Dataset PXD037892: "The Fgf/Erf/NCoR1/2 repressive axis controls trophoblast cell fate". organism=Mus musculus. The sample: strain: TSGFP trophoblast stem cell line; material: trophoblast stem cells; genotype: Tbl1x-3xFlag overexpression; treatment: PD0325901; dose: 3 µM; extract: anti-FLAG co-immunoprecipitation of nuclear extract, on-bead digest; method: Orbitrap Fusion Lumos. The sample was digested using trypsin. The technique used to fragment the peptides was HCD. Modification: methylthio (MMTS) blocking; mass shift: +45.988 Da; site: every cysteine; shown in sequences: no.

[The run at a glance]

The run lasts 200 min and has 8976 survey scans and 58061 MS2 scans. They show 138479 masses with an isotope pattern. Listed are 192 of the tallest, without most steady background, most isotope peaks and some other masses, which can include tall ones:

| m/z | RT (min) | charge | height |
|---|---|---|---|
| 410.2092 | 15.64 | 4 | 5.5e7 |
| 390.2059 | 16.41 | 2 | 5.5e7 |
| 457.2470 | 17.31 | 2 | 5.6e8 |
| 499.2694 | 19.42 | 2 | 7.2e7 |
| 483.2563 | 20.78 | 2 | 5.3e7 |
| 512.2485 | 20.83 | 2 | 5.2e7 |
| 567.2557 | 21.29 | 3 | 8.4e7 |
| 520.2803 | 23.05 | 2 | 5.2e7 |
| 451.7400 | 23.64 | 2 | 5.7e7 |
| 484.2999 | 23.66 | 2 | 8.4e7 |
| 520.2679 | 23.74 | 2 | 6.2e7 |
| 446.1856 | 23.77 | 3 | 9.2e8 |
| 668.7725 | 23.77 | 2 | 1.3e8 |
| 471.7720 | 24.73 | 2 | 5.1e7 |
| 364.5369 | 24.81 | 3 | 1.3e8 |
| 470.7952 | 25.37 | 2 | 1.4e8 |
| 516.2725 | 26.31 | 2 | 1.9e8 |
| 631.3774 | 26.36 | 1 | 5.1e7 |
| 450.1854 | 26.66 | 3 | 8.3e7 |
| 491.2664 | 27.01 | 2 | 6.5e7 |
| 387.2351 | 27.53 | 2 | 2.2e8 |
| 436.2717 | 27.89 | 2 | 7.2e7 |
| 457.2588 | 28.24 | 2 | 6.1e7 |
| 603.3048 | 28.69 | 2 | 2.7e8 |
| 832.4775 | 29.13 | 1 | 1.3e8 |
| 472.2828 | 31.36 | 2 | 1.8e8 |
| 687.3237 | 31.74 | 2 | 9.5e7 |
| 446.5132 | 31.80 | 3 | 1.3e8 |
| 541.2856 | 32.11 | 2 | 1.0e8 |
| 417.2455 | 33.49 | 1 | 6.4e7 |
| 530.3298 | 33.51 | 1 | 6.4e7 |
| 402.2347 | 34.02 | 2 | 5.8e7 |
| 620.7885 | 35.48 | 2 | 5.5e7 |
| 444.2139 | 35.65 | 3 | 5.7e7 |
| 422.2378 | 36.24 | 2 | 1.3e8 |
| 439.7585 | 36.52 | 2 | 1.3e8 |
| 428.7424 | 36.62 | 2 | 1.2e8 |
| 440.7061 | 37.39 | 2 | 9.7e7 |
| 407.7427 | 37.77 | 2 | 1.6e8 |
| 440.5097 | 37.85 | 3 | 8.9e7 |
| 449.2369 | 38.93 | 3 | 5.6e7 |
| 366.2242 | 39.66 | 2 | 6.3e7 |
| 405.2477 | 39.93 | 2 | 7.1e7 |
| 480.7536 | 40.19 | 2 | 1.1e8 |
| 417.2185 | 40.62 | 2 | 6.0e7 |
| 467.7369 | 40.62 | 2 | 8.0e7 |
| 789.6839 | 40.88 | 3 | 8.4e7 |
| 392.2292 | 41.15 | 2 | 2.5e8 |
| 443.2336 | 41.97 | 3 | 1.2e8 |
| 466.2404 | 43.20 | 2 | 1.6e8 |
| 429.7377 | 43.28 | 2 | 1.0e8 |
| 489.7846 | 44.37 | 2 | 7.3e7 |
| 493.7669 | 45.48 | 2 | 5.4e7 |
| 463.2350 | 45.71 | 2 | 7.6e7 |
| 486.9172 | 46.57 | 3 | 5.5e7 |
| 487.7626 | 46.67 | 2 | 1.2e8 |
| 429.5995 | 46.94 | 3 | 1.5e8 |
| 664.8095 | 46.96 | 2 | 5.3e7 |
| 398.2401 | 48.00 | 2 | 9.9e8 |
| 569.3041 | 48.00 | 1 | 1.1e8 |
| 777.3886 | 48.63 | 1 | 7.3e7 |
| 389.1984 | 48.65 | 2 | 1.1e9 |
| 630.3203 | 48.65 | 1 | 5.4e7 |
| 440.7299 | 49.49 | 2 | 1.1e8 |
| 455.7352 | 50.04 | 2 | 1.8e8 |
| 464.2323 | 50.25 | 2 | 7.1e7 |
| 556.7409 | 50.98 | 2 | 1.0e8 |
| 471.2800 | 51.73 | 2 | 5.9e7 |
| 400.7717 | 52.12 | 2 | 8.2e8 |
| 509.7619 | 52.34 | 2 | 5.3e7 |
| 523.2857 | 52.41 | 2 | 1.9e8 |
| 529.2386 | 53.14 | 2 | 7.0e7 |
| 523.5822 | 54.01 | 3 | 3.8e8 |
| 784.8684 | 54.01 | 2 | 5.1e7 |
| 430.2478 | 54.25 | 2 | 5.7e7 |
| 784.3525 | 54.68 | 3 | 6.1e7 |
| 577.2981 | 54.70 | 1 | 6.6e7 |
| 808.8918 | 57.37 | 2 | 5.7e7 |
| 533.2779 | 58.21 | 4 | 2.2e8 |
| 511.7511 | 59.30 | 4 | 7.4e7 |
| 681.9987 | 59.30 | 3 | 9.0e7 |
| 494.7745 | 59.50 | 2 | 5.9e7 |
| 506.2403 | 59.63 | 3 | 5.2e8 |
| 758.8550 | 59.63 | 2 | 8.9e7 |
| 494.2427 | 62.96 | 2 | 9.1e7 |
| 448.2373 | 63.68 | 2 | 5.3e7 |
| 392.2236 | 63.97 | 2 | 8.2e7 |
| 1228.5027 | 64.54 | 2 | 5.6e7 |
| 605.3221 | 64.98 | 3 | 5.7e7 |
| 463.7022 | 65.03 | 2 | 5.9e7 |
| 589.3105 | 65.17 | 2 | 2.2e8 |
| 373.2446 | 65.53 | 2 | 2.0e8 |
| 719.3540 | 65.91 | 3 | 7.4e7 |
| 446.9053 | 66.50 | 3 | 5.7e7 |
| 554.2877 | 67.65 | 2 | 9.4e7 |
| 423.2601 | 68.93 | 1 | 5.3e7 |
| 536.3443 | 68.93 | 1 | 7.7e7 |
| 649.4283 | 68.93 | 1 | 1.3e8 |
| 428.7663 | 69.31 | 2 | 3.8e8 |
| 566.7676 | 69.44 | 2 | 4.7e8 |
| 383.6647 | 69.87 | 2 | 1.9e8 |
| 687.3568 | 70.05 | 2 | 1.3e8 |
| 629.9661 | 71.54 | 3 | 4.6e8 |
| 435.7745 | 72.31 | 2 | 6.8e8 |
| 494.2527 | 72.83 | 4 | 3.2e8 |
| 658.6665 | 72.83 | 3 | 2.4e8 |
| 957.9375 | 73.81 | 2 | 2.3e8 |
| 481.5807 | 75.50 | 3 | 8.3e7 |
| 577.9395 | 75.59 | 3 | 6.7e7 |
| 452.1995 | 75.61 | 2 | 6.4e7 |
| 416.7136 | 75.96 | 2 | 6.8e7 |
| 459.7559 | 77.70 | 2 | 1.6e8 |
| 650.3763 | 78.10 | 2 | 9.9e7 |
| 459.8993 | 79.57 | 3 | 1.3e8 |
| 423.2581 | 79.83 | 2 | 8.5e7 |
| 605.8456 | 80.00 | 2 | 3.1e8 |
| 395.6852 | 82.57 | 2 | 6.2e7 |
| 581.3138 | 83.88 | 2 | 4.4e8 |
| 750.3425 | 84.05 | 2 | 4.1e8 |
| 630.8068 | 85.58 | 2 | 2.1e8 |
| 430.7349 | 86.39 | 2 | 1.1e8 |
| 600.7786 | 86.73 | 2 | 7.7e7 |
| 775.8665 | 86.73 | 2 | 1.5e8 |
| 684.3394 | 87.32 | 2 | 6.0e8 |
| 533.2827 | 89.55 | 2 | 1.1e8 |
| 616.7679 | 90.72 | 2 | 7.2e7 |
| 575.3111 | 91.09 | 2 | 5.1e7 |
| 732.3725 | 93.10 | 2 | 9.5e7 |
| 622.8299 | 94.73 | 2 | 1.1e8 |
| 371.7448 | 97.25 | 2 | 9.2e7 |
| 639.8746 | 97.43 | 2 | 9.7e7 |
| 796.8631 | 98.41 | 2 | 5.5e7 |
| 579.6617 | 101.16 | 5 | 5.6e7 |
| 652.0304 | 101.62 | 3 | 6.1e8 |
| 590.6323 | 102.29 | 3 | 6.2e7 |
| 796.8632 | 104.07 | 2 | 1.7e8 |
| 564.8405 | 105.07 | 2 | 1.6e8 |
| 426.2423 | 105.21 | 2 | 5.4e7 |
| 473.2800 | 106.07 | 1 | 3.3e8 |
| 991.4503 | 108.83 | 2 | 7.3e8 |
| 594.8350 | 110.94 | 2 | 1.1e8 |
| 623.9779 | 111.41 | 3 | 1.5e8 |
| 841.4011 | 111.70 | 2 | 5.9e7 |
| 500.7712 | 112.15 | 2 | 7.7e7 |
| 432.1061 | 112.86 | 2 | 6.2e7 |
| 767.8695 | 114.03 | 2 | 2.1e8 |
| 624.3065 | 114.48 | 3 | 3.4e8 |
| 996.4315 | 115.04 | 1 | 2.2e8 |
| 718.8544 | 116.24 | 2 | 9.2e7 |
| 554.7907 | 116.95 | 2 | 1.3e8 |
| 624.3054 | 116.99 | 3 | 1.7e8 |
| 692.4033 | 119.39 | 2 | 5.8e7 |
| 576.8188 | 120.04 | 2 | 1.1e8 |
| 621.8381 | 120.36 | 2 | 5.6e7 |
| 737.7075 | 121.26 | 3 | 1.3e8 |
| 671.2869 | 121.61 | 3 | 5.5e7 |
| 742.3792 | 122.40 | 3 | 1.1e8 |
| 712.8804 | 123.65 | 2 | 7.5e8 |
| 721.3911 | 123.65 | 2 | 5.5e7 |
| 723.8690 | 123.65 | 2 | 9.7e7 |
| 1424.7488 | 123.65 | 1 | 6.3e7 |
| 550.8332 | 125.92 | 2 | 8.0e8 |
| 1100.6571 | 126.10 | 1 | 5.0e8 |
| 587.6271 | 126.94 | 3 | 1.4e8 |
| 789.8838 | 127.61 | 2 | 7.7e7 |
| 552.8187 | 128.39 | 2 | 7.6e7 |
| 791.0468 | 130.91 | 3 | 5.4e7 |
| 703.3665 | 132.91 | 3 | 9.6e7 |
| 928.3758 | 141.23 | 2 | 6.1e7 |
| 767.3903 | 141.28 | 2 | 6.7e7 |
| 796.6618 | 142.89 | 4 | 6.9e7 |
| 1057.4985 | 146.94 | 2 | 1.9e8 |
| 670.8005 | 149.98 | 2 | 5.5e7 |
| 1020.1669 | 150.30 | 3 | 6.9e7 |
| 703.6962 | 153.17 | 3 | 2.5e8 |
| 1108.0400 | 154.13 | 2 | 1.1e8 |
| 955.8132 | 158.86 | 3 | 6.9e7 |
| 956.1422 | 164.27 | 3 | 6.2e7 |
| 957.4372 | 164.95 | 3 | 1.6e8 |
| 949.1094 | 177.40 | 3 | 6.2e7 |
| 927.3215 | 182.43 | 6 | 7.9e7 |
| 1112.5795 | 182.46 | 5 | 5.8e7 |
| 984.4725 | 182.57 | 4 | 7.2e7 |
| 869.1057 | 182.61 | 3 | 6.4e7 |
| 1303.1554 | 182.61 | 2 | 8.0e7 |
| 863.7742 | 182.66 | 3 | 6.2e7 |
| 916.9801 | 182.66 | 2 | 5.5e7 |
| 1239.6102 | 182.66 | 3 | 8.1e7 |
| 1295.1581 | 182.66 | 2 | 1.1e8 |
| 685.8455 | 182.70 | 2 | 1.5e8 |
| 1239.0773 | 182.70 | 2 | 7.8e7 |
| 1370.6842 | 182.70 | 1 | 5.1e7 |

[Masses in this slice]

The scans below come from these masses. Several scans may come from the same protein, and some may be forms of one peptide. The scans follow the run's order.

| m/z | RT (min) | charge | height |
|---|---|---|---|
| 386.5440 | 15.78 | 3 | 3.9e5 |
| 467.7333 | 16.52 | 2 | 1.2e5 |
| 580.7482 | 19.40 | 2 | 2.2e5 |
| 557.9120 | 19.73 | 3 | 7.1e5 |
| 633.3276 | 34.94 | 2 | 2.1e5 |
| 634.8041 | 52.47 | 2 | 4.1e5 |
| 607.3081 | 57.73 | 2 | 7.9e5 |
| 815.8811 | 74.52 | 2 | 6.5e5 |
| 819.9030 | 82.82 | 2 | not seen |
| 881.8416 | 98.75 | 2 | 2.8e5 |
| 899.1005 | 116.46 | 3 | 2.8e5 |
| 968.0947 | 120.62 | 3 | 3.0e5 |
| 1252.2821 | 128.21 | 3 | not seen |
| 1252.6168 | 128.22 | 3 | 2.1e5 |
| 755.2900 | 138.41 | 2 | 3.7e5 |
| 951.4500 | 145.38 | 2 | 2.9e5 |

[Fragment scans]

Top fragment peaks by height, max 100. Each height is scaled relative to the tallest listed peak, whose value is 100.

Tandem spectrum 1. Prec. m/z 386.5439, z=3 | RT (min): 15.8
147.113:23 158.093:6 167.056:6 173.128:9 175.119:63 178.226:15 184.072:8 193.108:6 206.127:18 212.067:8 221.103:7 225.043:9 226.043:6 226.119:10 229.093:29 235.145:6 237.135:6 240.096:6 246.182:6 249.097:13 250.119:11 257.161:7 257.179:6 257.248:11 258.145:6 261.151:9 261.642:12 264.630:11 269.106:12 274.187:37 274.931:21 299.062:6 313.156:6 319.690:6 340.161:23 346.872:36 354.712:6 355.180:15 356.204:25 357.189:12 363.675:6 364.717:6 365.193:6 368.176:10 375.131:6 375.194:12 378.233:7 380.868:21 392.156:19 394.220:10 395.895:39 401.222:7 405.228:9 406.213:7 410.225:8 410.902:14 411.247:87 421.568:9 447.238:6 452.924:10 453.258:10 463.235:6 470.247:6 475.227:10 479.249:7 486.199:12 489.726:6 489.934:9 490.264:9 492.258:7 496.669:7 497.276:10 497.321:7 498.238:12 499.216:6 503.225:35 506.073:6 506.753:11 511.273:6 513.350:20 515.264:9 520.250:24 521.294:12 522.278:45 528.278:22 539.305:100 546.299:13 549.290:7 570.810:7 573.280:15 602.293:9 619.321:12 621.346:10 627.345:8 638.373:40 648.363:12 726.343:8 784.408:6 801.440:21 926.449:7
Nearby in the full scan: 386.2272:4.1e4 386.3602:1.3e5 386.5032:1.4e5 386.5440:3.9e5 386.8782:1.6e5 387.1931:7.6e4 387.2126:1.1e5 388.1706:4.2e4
ID: KNNYVQHVR, almost certain
Assignments: 158.093 = y1-NH3 | 175.119 = y1 | 206.127 = y3 2+ | 226.119 = b2-NH3 | 229.093 = internal NN | 237.135 = internal HV | 257.161 = y2-NH3 | 261.642 = y4-NH3 2+ | 274.187 = y2 | 319.690 = y5 2+ | 340.161 = b3-NH3 | 357.189 = b3 | 365.193 = internal VQH | 380.868 = prec-NH3 3+ | 392.156 = internal NNY | 394.220 = y3-NH3 | 401.222 = y6 2+ | 411.247 = y3 | 492.258 = b8 2+ | 503.225 = b4-NH3 | 506.753 = y8-NH3 2+ | 515.264 = y8 2+ | 520.250 = b4 | 521.294 = y4-H2O | 522.278 = y4-NH3 | 539.305 = y4 | 602.293 = b5-NH3 | 619.321 = b5 | 621.346 = y5-NH3 | 638.373 = y5 | 784.408 = y6-NH3 | 801.440 = y6

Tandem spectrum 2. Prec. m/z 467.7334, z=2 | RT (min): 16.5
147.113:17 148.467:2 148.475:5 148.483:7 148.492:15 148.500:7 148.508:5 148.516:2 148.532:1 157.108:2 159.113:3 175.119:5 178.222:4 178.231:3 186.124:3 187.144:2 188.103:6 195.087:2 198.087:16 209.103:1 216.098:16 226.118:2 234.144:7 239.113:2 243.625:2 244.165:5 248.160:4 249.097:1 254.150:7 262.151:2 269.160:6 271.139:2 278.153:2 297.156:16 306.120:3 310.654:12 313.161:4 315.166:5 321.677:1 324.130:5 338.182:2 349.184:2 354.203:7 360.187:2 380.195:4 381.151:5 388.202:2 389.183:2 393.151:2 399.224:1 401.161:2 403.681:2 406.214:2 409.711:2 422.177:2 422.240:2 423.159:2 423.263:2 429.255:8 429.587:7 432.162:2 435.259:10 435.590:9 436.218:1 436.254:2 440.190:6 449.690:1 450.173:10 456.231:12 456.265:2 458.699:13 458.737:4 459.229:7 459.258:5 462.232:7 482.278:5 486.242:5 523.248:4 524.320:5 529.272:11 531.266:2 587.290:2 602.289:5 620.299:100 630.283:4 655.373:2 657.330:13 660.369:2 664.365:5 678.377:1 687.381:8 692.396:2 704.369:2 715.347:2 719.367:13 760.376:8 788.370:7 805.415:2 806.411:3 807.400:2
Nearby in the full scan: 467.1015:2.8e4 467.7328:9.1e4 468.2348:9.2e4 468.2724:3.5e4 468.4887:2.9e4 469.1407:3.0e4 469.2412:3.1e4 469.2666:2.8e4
ID: NTVPSSSSR, almost certain
Assignments: 157.108 = y1-H2O | 175.119 = y1 | 188.103 = a2 | 198.087 = b2-H2O | 216.098 = b2 | 262.151 = y2 | 297.156 = b3-H2O | 310.654 = y6 2+ | 315.166 = b3 | 349.184 = y3 | 360.187 = y7 2+ | 436.218 = y4 | 523.248 = y5 | 602.289 = y6-H2O | 620.299 = y6 | 719.367 = y7

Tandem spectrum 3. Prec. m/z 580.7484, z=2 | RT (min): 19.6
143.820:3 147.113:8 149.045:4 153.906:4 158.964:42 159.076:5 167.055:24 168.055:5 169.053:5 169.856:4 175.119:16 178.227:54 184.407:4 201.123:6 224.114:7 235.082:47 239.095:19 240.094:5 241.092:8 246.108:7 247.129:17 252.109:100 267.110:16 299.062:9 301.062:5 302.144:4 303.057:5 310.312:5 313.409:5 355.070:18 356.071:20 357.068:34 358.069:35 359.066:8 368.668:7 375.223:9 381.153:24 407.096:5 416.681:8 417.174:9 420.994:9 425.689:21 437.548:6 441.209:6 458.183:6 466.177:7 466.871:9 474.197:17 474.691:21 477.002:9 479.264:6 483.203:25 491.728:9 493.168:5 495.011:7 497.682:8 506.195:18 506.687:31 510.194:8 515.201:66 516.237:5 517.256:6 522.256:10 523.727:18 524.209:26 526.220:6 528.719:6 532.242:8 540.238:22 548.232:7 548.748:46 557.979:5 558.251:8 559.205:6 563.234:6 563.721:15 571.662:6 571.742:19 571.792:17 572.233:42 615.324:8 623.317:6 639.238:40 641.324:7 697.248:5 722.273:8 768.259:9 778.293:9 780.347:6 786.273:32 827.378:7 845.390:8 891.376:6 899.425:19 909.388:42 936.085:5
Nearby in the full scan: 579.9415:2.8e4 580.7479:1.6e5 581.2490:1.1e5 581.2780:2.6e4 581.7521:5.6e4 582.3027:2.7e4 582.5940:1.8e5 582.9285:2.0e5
ID: NHEEEM(ox)KDL, almost certain
Assignments: 224.114 = a2 | 235.082 = b2-NH3 | 247.129 = y2 | 252.109 = b2 | 375.223 = y3 | 381.153 = b3 | 491.728 = y8-CH4SO 2+ | 493.168 = b4-NH3 | 506.195 = b8-H2O 2+ | 506.687 = b8-NH3 2+ | 510.194 = b4 | 515.201 = b8 2+ | 522.256 = y4 | 523.727 = y8 2+ | 548.748 = prec-CH4SO 2+ | 571.742 = prec-H2O 2+ | 572.233 = prec-NH3 2+ | 639.238 = b5 | 722.273 = b6-CH4SO | 768.259 = b6-H2O | 780.347 = y6 | 786.273 = b6 | 845.390 = y7-CH4SO | 891.376 = y7-H2O | 909.388 = y7

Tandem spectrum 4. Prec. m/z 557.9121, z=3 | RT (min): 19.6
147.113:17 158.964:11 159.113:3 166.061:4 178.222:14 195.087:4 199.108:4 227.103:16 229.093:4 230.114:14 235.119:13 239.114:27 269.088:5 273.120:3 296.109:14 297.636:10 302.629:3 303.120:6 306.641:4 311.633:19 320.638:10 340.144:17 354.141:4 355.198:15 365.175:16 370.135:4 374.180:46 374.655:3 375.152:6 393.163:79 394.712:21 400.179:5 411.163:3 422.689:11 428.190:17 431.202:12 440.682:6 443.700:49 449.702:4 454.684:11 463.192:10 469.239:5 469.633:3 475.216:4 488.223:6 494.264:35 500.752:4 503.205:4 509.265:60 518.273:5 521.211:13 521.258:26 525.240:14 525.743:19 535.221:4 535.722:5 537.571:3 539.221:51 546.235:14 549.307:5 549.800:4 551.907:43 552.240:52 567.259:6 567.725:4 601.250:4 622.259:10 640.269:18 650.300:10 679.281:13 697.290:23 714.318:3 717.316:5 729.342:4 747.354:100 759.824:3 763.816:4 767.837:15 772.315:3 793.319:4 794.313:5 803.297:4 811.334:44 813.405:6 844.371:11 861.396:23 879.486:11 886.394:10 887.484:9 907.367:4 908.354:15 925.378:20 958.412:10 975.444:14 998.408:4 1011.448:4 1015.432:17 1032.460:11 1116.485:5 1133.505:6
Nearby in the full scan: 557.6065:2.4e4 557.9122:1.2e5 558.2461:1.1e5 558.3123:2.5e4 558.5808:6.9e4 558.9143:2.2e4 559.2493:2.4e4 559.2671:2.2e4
ID: HTDGQTGNNPEKPCK, almost certain
Assignments: 147.113 = y1 | 199.108 = internal PE-CO | 227.103 = internal PE | 229.093 = internal NN | 230.114 = internal QT | 239.114 = b2 | 273.120 = internal TGN | 296.109 = y2 | 311.633 = b6-H2O 2+ | 320.638 = b6 2+ | 340.144 = b7-H2O 2+ | 354.141 = b3 | 355.198 = internal PEK | 365.175 = y6-H2O 2+ | 374.180 = y6 2+ | 375.152 = y3-H2O | 393.163 = y3 | 411.163 = b4 | 422.689 = y7-NH3 2+ | 431.202 = y7 2+ | 454.684 = b9-NH3 2+ | 463.192 = b9 2+ | 469.239 = internal NPEK | 488.223 = y8 2+ | 503.205 = b10-NH3 2+ | 521.211 = b5-H2O | 521.258 = y4 | 539.221 = b5 | 551.907 = prec-H2O 3+ | 552.240 = prec-NH3 3+ | 567.259 = y10 2+ | 567.725 = b11-NH3 2+ | 601.250 = internal PEKPC | 622.259 = b6-H2O | 640.269 = b6 | 650.300 = y5 | 679.281 = b7-H2O | 697.290 = b7 | 717.316 = y13 2+ | 729.342 = y6-H2O | 747.354 = y6 | 767.837 = y14 2+ | 793.319 = b8-H2O | 794.313 = b8-NH3 | 811.334 = b8 | 844.371 = y7-NH3 | 861.396 = y7 | 907.367 = b9-H2O | 908.354 = b9-NH3 | 925.378 = b9 | 958.412 = y8-NH3 | 975.444 = y8 | 1015.432 = y9-NH3 | 1032.460 = y9 | 1116.485 = y10-NH3 | 1133.505 = y10

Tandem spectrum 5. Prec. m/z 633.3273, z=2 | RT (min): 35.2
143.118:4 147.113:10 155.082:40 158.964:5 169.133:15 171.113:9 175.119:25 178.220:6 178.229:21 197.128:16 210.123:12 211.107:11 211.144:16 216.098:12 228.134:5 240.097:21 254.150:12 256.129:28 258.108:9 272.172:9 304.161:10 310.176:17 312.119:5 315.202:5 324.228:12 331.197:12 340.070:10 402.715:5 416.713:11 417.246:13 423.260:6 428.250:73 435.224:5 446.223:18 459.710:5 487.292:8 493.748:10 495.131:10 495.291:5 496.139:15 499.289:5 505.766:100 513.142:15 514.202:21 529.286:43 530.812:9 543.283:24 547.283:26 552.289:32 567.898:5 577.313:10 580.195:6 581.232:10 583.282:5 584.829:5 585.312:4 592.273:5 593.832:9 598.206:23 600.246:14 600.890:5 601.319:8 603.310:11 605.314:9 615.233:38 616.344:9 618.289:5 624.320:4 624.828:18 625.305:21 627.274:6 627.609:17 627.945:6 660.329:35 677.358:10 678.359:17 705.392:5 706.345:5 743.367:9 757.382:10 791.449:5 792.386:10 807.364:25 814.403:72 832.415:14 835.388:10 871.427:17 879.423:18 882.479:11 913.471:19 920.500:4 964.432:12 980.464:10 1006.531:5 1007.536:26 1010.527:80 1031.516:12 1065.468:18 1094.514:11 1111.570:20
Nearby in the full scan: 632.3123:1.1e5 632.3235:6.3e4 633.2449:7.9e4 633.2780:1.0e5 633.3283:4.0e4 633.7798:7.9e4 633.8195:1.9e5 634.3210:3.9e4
ID: GPTPVGGNSAPPSK, almost certain
Assignments: 147.113 = y1 | 155.082 = b2 | 228.134 = a3 | 254.150 = internal PVG | 256.129 = b3 | 331.197 = y3 | 428.250 = y4 | 499.289 = y5 | 505.766 = y11 2+ | 547.283 = y12-H2O 2+ | 624.320 = prec-H2O 2+ | 757.382 = y8 | 814.403 = y9 | 913.471 = y10 | 1010.527 = y11 | 1111.570 = y12

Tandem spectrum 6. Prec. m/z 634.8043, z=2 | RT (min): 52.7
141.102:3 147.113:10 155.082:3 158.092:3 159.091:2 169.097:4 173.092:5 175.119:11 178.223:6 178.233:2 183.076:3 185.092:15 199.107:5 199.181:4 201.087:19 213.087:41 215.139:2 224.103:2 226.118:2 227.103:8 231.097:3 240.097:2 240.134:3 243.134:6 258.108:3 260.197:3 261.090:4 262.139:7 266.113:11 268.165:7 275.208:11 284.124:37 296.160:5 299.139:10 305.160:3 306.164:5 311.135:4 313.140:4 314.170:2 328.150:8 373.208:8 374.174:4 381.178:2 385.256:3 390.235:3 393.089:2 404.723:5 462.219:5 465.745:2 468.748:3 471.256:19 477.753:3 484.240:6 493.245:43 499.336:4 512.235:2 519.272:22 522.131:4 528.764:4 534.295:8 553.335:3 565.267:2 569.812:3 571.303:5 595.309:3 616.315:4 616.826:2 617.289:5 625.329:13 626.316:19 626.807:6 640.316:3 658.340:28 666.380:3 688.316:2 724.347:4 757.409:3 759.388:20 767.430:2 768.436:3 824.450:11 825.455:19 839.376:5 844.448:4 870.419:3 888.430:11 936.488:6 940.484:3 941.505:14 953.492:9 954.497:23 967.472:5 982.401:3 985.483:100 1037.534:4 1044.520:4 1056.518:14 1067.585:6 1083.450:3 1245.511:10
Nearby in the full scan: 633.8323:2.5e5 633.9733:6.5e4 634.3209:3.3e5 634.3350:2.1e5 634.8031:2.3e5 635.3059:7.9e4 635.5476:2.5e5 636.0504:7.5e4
ID: DPAPETPVAEDK, almost certain
Assignments: 141.102 = internal PA-CO | 147.113 = y1 | 169.097 = internal PA | 173.092 = internal AE-CO | 183.076 = internal AE-H2O | 185.092 = a2 | 199.107 = internal TP | 201.087 = internal AE | 213.087 = b2 | 227.103 = internal PE | 231.097 = internal ET | 262.139 = y2 | 266.113 = b3-H2O | 268.165 = internal PVA | 284.124 = b3 | 328.150 = internal PET | 381.178 = b4 | 462.219 = y4 | 484.240 = y9-H2O 2+ | 493.245 = y9 2+ | 512.235 = internal PVAED | 528.764 = y10 2+ | 595.309 = internal PETPVA | 658.340 = y6 | 759.388 = y7 | 870.419 = y8-H2O | 888.430 = y8 | 967.472 = y9-H2O | 985.483 = y9 | 1056.518 = y10
Apparently also in the isolation window: ILEHM(ox)PVSNQKPDTDEAEDPEK [z=4] - 373.208 = y3 | 640.316 = b5 | 688.316 = y6 | 1245.511 = y11

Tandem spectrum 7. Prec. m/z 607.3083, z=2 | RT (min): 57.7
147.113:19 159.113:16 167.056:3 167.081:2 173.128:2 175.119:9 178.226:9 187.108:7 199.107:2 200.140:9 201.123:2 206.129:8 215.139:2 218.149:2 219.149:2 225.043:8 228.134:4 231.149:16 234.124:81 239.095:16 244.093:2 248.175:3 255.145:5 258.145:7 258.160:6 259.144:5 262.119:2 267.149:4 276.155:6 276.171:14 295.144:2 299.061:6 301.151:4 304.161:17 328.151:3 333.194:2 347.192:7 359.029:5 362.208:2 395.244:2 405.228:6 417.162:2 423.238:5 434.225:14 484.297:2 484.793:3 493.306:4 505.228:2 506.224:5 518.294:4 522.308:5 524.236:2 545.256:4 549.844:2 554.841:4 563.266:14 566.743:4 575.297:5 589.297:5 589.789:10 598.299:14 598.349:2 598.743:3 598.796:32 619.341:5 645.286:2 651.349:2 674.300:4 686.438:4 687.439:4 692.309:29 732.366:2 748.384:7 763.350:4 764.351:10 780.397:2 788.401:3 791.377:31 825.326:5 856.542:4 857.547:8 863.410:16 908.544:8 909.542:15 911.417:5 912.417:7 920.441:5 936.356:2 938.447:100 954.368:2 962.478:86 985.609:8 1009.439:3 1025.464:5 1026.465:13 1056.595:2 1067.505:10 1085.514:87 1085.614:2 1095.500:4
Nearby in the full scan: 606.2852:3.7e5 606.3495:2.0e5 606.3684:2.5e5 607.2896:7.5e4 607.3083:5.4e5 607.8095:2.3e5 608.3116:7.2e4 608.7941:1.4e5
ID: KFFVEESAEK, almost certain
Assignments: 147.113 = y1 | 248.175 = a2 | 258.145 = y2-H2O | 258.160 = b2-H2O | 259.144 = b2-NH3 | 267.149 = internal FF-CO | 276.155 = y2 | 276.171 = b2 | 295.144 = internal FF | 347.192 = y3 | 395.244 = a3 | 405.228 = b3-H2O | 417.162 = internal EESA | 423.238 = b3 | 434.225 = y4 | 505.228 = internal FVEE | 522.308 = b4 | 545.256 = y5-H2O | 563.266 = y5 | 598.299 = prec-H2O 2+ | 598.796 = prec-NH3 2+ | 651.349 = b5 | 674.300 = y6-H2O | 692.309 = y6 | 780.397 = b6 | 791.377 = y7 | 1067.505 = b9 | 1085.514 = y9

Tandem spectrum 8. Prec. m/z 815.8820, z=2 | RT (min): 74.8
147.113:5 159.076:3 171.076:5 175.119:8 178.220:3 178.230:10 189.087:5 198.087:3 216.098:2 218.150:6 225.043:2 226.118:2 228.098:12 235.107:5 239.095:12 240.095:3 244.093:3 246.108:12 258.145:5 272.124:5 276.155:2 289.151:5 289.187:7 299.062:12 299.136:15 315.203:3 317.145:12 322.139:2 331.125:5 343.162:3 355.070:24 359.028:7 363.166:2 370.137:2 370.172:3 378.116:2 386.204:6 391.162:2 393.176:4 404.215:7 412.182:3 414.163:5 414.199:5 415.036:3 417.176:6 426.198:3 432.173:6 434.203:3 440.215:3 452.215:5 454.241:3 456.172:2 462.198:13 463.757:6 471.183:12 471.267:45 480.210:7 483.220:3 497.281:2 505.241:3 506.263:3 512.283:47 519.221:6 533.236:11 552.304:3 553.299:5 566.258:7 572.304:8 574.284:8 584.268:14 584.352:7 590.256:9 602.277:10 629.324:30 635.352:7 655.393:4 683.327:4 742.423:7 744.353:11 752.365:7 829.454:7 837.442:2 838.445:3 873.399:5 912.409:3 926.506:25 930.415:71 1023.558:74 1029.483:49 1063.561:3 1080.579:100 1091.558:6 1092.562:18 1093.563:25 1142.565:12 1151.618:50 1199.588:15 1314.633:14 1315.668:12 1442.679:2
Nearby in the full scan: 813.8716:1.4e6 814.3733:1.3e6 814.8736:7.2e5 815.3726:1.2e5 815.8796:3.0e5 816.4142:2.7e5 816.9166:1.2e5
ID: TSGADGLVGEDGPADAAK, almost certain
Assignments: 147.113 = y1 | 171.076 = b2-H2O | 189.087 = b2 | 218.150 = y2 | 226.118 = internal GPA | 228.098 = b3-H2O | 244.093 = internal GAD | 246.108 = b3 | 289.151 = a4 | 289.187 = y3 | 299.136 = b4-H2O | 317.145 = b4 | 331.125 = internal SGAD | 386.204 = y4-H2O | 404.215 = y4 | 414.163 = b5-H2O | 426.198 = internal PADAA | 432.173 = b5 | 471.183 = b6-H2O | 572.304 = y6 | 574.284 = a7 | 584.268 = b7-H2O | 602.277 = b7 | 629.324 = y7 | 744.353 = y8 | 873.399 = y9 | 912.409 = y10-H2O | 930.415 = y10 | 1029.483 = y11 | 1142.565 = y12 | 1199.588 = y13 | 1442.679 = y16
Apparently also in the isolation window: ASGTYAGPPSSALPAQR [z=2] - 159.076 = b2 | 175.119 = y1 | 216.098 = b3 | 471.267 = y4 | 480.210 = b5 | 584.352 = y5 | 655.393 = y6 | 742.423 = y7 | 829.454 = y8 | 926.506 = y9 | 1023.558 = y10 | 1080.579 = y11 | 1151.618 = y12

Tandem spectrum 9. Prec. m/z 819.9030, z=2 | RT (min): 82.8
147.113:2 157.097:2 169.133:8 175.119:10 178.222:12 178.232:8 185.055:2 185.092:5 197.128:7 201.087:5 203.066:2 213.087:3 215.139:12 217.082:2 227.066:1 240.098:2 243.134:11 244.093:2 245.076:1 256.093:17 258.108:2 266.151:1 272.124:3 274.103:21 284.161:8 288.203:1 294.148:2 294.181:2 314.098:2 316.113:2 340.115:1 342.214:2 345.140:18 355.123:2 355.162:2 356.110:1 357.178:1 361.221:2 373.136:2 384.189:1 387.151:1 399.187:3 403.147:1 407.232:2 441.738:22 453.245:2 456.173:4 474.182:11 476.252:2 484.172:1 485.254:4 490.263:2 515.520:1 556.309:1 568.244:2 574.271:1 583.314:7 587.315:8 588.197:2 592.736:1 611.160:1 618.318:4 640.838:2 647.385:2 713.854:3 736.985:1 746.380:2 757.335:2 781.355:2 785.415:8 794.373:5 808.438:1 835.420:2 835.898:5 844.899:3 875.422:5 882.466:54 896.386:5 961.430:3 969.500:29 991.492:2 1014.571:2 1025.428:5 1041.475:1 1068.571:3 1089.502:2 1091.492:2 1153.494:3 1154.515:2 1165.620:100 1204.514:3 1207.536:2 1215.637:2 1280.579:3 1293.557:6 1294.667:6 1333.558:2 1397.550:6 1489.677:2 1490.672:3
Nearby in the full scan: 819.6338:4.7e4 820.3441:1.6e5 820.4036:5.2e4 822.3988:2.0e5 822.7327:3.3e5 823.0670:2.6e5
ID: DSAAEPVSPPTPTVDR, almost certain
Assignments: 157.097 = internal SP-CO | 169.133 = internal PV-CO | 175.119 = y1 | 185.055 = b2-H2O | 185.092 = internal SP | 197.128 = internal PV | 201.087 = internal AE | 203.066 = b2 | 256.093 = b3-H2O | 266.151 = internal PVS-H2O | 272.124 = internal AAE | 274.103 = b3 | 284.161 = internal PVS | 345.140 = b4 | 441.738 = y8 2+ | 456.173 = b5-H2O | 474.182 = b5 | 476.252 = y9-H2O 2+ | 485.254 = y9 2+ | 490.263 = y4 | 583.314 = y11 2+ | 587.315 = y5 | 757.335 = b8 | 785.415 = y7 | 882.466 = y8 | 969.500 = y9 | 1068.571 = y10 | 1165.620 = y11 | 1294.667 = y12

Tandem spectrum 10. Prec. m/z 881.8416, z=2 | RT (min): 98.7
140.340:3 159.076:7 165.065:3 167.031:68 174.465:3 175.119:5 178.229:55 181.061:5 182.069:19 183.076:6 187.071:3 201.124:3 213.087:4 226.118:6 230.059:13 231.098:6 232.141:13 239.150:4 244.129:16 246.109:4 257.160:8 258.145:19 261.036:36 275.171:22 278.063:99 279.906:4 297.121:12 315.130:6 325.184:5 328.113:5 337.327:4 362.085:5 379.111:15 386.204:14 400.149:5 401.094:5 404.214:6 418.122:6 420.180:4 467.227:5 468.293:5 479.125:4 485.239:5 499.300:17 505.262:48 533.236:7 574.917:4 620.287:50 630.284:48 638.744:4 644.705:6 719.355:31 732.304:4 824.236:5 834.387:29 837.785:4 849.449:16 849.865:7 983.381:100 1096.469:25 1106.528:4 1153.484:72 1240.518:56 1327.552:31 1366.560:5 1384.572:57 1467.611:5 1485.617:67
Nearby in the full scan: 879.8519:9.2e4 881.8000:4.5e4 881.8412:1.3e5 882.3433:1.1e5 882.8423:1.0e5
ID: CQTGSSGLCDVDTEQK, almost certain
Assignments: 159.076 = internal TG | 213.087 = internal TE-H2O | 231.098 = internal TE | 246.109 = internal TGS | 257.160 = y2-H2O | 258.145 = y2-NH3 | 261.036 = b2-NH3 | 275.171 = y2 | 278.063 = b2 | 362.085 = b3-NH3 | 379.111 = b3 | 386.204 = y3-H2O | 404.214 = y3 | 418.122 = b4-H2O | 479.125 = internal CDVD | 505.262 = y4 | 620.287 = y5 | 719.355 = y6 | 834.387 = y7 | 983.381 = y8 | 1096.469 = y9 | 1153.484 = y10 | 1240.518 = y11 | 1327.552 = y12 | 1366.560 = y13-H2O | 1384.572 = y13 | 1467.611 = y14-H2O | 1485.617 = y14

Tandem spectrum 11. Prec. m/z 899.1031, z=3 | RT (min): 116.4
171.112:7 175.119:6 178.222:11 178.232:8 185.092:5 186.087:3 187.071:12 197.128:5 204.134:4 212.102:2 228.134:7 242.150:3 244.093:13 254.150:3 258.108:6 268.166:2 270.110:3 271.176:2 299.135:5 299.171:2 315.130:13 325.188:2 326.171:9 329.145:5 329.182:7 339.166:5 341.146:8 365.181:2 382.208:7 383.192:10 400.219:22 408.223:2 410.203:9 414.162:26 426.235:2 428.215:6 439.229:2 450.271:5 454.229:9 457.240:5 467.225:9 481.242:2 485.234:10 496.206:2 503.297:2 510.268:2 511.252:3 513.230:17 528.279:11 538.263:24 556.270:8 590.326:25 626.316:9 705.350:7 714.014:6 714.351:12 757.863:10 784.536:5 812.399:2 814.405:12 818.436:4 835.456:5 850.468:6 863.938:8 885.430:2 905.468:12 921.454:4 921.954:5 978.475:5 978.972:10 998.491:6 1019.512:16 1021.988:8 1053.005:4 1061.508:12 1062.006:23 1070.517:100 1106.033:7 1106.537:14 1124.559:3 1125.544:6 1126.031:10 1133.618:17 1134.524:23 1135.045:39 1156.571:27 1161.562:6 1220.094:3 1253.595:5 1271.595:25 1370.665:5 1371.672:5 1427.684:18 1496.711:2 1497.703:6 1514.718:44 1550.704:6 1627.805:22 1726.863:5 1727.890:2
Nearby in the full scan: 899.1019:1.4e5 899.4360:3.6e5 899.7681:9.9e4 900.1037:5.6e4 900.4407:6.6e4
ID: AGEGLGAPSNDVISGVDHNSLDSNLTR, almost certain
Assignments: 171.112 = internal GL | 175.119 = y1 | 185.092 = internal PS | 187.071 = internal GE | 228.134 = internal NL | 242.150 = internal LGA | 244.093 = internal GEG | 258.108 = b3 | 299.135 = internal PSN | 299.171 = internal GLGA | 315.130 = b4 | 329.145 = internal NDV | 329.182 = internal NLT | 400.219 = a5 | 410.203 = b5-H2O | 414.162 = internal PSND | 428.215 = b5 | 457.240 = a6 | 467.225 = b6-H2O | 485.234 = b6 | 503.297 = y4 | 513.230 = internal PSNDV | 528.279 = a7 | 538.263 = b7-H2O | 556.270 = b7 | 590.326 = y5 | 626.316 = internal PSNDVI | 705.350 = y6 | 714.351 = y13 2+ | 757.863 = y14 2+ | 814.405 = y15 2+ | 818.436 = y7 | 863.938 = y16 2+ | 905.468 = y8 | 921.454 = y17 2+ | 921.954 = y17 2+ isotope | 978.475 = y18 2+ | 978.972 = y18 2+ isotope | 1019.512 = y9 | 1021.988 = y19 2+ | 1061.508 = y20-H2O 2+ | 1062.006 = y20-NH3 2+ | 1070.517 = y20 2+ | 1106.033 = y21 2+ | 1106.537 = y21 2+ isotope | 1125.544 = y22-H2O 2+ | 1126.031 = y22-NH3 2+ | 1156.571 = y10 | 1253.595 = y11-H2O | 1271.595 = y11 | 1370.665 = y12 | 1371.672 = y12 isotope | 1427.684 = y13 | 1496.711 = y14-H2O | 1497.703 = y14-NH3 | 1514.718 = y14 | 1627.805 = y15 | 1726.863 = y16

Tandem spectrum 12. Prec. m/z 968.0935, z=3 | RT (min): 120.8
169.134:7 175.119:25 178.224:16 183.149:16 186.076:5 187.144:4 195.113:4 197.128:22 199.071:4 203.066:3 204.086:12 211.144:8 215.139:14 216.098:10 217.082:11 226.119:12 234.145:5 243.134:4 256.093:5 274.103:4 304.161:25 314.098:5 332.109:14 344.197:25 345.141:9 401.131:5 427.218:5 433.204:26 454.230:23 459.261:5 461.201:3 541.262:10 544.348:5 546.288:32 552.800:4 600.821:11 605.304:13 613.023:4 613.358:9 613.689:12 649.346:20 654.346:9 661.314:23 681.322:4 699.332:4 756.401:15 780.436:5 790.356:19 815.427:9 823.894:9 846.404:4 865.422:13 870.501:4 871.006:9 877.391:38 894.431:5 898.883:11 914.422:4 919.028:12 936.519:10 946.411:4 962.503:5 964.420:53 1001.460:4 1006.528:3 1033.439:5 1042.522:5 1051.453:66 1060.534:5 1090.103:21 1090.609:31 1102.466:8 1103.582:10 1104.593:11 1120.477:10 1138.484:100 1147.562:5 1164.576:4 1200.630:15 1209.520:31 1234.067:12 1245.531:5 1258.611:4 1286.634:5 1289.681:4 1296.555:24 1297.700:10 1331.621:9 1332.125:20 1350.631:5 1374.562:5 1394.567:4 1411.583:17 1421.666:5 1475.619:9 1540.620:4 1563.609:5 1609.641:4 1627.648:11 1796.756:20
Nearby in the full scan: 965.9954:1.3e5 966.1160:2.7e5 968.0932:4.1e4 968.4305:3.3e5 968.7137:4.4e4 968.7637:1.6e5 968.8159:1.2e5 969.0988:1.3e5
ID: ITFPLGGESGTSQSEDSASSSSEDIEER, almost certain
Assignments: 175.119 = y1 | 183.149 = internal PL-CO | 187.144 = a2 | 197.128 = b2-H2O | 199.071 = internal ES-H2O | 203.066 = internal DS | 211.144 = internal PL | 215.139 = b2 | 216.098 = internal SQ | 217.082 = internal ES | 243.134 = internal IE | 256.093 = internal GES-H2O | 274.103 = internal GES | 304.161 = y2 | 314.098 = internal SED-H2O | 332.109 = internal SED | 344.197 = b3-H2O | 345.141 = internal QSE | 433.204 = y3 | 454.230 = internal PLGGE | 459.261 = b4 | 541.262 = internal PLGGES | 546.288 = y4 | 661.314 = y5 | 790.356 = y6 | 815.427 = b8 | 877.391 = y7 | 946.411 = y8-H2O | 964.420 = y8 | 1033.439 = y9-H2O | 1042.522 = b11-H2O | 1051.453 = y9 | 1060.534 = b11 | 1120.477 = y10-H2O | 1138.484 = y10 | 1147.562 = b12 | 1209.520 = y11 | 1296.555 = y12 | 1394.567 = y13-NH3 | 1411.583 = y13 | 1540.620 = y14 | 1609.641 = y15-H2O | 1627.648 = y15

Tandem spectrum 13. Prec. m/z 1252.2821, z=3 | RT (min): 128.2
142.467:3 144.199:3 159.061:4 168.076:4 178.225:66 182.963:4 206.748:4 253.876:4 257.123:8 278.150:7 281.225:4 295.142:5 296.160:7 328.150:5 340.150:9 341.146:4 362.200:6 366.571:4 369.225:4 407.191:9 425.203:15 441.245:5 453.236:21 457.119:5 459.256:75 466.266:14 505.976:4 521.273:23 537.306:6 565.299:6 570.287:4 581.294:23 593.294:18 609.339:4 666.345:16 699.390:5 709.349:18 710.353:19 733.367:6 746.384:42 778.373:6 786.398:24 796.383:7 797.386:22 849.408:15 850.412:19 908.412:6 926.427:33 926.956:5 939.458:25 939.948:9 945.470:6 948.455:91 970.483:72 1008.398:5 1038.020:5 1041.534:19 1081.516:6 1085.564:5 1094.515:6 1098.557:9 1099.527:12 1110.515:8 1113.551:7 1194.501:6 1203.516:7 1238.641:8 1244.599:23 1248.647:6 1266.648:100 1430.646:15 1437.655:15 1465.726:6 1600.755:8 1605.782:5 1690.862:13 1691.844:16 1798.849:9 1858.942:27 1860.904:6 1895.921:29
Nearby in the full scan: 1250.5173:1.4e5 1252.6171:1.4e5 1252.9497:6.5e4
ID: GPAPPTGPAPPTGPAPPTEPAPPTGLAEMEPSPTEPSQK at M+1, highly likely
Assignments: 278.150 = internal PPT-H2O | 296.160 = internal PPT | 328.150 = internal PTE | 362.200 = y3 | 425.203 = internal PPTE | 441.245 = y4-H2O | 459.256 = y4 | 466.266 = internal PPTGL | 521.273 = b6 | 537.306 = internal PPTGLA | 570.287 = y5-H2O | 593.294 = internal PAPPTE | 746.384 = b9 | 786.398 = y7 | 939.458 = y18-H2O 2+ | 939.948 = y18-NH3 2+ | 948.455 = y18 2+ | 970.483 = y9 | 1041.534 = b12 | 1081.516 = y10-H2O | 1098.557 = b13 | 1099.527 = y10 | 1244.599 = y24 2+ | 1248.647 = b15-H2O | 1266.648 = b15 | 1430.646 = y13 | 1600.755 = y15 | 1798.849 = y17 | 1858.942 = b21 | 1895.921 = y18

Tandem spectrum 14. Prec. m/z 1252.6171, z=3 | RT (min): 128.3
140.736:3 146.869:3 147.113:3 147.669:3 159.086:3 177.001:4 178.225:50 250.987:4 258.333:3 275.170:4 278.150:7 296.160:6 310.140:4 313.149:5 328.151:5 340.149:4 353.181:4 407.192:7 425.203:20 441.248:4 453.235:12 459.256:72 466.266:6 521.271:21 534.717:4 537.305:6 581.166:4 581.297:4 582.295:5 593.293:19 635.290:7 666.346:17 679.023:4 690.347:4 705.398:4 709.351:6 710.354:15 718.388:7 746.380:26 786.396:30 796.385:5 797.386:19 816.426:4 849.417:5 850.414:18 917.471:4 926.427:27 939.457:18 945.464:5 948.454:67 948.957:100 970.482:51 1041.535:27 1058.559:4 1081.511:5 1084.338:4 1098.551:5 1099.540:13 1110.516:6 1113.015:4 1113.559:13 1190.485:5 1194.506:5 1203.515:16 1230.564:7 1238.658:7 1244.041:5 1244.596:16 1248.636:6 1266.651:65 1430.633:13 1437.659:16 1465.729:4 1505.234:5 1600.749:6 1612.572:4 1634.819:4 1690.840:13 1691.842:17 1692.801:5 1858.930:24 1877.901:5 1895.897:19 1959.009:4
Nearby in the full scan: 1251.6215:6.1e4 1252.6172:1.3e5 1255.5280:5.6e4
ID: GPAPPTGPAPPTGPAPPTEPAPPTGLAEMEPSPTEPSQK at M+2, highly likely
Assignments: 147.113 = y1 | 275.170 = y2 | 278.150 = internal PPT-H2O | 296.160 = internal PPT | 310.140 = internal PTE-H2O | 313.149 = internal PSQ | 328.151 = internal PTE | 353.181 = internal PPTG | 425.203 = internal PPTE | 441.248 = y4-H2O | 459.256 = y4 | 466.266 = internal PPTGL | 521.271 = b6 | 537.305 = internal PPTGLA | 593.293 = internal PAPPTE | 718.388 = a9 | 746.380 = b9 | 786.396 = y7 | 939.457 = y18-H2O 2+ | 948.454 = y18 2+ | 948.957 = y18 2+ isotope | 970.482 = y9 | 1041.535 = b12 | 1081.511 = y10-H2O | 1098.551 = b13 | 1230.564 = y11 | 1238.658 = a15 | 1244.596 = y24 2+ | 1248.636 = b15-H2O | 1266.651 = b15 | 1430.633 = y13 | 1600.749 = y15 | 1690.840 = b19 | 1691.842 = b19 isotope | 1858.930 = b21 | 1877.901 = y18-H2O | 1895.897 = y18

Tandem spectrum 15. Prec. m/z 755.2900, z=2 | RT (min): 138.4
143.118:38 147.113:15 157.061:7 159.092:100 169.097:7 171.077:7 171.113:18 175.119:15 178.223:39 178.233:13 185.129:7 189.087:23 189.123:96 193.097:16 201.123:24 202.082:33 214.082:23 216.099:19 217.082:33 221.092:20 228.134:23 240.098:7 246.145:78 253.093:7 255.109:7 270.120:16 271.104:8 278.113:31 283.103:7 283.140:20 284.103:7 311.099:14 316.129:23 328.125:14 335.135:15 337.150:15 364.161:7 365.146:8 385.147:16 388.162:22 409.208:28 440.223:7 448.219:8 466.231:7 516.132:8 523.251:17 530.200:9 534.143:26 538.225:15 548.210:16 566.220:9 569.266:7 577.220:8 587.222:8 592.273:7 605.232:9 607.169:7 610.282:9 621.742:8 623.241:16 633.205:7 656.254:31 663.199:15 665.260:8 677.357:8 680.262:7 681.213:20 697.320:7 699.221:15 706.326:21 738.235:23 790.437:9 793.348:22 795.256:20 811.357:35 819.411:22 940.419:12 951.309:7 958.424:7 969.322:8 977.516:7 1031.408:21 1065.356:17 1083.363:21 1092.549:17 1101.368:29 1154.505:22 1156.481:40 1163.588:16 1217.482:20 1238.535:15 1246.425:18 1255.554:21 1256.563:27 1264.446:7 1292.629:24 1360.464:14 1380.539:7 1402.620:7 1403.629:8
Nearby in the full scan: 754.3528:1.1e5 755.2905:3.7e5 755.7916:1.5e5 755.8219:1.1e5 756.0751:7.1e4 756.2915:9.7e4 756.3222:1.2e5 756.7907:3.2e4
ID: GSSGGGCFGGSSGGYGGL, almost certain
Assignments: 171.113 = y2-H2O | 189.123 = y2 | 202.082 = internal SGG | 214.082 = b3-H2O | 228.134 = y3-H2O | 246.145 = y3 | 271.104 = b4-H2O | 278.113 = internal GGY | 328.125 = b5-H2O | 335.135 = internal GGYG | 365.146 = internal SGGY | 385.147 = b6-H2O | 409.208 = y4 | 466.231 = y5 | 523.251 = y6 | 534.143 = b7-H2O | 592.273 = y7-H2O | 610.282 = y7 | 681.213 = b8-H2O | 697.320 = y8 | 699.221 = b8 | 738.235 = b9-H2O | 793.348 = y10-H2O | 795.256 = b10-H2O | 811.357 = y10 | 940.419 = y11-H2O | 958.424 = y11 | 969.322 = b12-H2O | 1083.363 = b14-H2O | 1101.368 = b14 | 1246.425 = b15-H2O | 1264.446 = b15 | 1360.464 = b17-H2O

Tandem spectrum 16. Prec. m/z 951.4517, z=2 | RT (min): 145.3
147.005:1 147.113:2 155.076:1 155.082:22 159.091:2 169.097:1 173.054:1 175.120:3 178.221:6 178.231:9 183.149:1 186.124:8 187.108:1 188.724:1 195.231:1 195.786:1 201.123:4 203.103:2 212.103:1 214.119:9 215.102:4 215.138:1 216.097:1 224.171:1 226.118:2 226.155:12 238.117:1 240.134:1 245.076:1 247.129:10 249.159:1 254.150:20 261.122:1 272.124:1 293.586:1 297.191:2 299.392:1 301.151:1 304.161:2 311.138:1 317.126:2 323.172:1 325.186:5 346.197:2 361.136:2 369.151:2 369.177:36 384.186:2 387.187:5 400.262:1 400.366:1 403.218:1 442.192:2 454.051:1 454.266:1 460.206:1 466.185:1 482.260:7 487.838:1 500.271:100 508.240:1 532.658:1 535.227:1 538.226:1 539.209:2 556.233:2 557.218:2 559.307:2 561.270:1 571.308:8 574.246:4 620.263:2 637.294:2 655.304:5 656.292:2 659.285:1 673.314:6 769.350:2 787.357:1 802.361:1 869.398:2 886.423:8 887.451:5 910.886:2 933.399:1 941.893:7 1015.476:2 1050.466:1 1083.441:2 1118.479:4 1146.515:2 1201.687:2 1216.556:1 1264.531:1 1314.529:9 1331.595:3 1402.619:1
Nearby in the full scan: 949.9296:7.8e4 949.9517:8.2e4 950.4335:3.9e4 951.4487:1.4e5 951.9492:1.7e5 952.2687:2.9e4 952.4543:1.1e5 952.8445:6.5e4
ID: NVSTGDVNVEMNAAPGVDL, almost certain
Assignments: 155.082 = internal PG | 169.097 = internal AP | 173.054 = internal GD | 186.124 = a2 | 187.108 = internal VS | 214.119 = b2 | 215.102 = internal DV | 226.118 = internal APG | 240.134 = internal AAP | 247.129 = y2 | 254.150 = internal PGV | 272.124 = internal GDV | 301.151 = b3 | 317.126 = internal MNA | 325.186 = internal APGV | 346.197 = y3 | 361.136 = internal STGD | 369.177 = internal PGVD | 384.186 = b4-H2O | 403.218 = y4 | 442.192 = b5-NH3 | 482.260 = y5-H2O | 500.271 = y5 | 556.233 = b6-H2O | 557.218 = b6-NH3 | 571.308 = y6 | 574.246 = b6 | 655.304 = b7-H2O | 656.292 = b7-NH3 | 673.314 = b7 | 769.350 = b8-H2O | 787.357 = b8 | 869.398 = b9-NH3 | 886.423 = b9 | 1015.476 = b10 | 1146.515 = b11 | 1331.595 = b13 | 1402.619 = b14

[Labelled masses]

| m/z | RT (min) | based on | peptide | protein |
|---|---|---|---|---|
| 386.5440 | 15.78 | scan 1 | KNNYVQHVR | Rest |
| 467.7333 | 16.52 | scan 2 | NTVPSSSSR | Nkapd1 |
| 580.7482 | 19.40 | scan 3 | NHEEEM(ox)KDL | KRT10 of Homo sapiens (or a close relative), a contaminant |
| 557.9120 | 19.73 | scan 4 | HTDGQTGNNPEKPCK | Rest |
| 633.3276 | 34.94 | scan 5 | GPTPVGGNSAPPSK | Prr12 |
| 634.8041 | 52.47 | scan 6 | DPAPETPVAEDK | Rest |
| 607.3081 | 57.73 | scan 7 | KFFVEESAEK | Rest |
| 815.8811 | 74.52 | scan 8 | TSGADGLVGEDGPADAAK | Prr12 |
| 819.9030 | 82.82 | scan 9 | DSAAEPVSPPTPTVDR | Rest |
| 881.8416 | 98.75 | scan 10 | CQTGSSGLCDVDTEQK | Rest |
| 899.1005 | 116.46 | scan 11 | AGEGLGAPSNDVISGVDHNSLDSNLTR | Prr12 |
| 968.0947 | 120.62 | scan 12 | ITFPLGGESGTSQSEDSASSSSEDIEER | Nkapd1 |
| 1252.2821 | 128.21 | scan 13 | GPAPPTGPAPPTGPAPPTEPAPPTGLAEMEPSPTEPSQK at M+1 | Rest |
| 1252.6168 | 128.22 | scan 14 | GPAPPTGPAPPTGPAPPTEPAPPTGLAEMEPSPTEPSQK at M+2 | Rest |
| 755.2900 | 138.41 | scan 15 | GSSGGGCFGGSSGGYGGL | KRT10 of Homo sapiens (or a close relative), a contaminant |
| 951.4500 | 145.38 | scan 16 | NVSTGDVNVEMNAAPGVDL | KRT10 of Homo sapiens (or a close relative), a contaminant |

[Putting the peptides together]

- Scans 1, 4, 6, 7, 9, 10, 13 and 14: 7 peptides of RE1-silencing transcription factor (Rest, Q8VIG1). These scans cover residues 134-145, 180-189, 283-291, 504-518, 691-729, 920-935 and 943-958 of its 1082 residues.
- Scans 2 and 12: 2 peptides of NKAP domain containing 1 (Nkapd1, E9PUQ3). These scans cover residues 50-58 and 217-244 of its 292 residues.
- Scans 3, 15 and 16: 3 peptides of Keratin, type I cytoskeletal 10 (KRT10, P13645, Homo sapiens), a common contaminant. These scans cover residues 60-77, 286-294 and 296-314 of its 584 residues.
- Scans 5, 8 and 11: 3 peptides of Proline-rich protein 12 (Prr12, E9PYL2). These scans cover residues 652-669, 1225-1251 and 1676-1689 of its 2035 residues.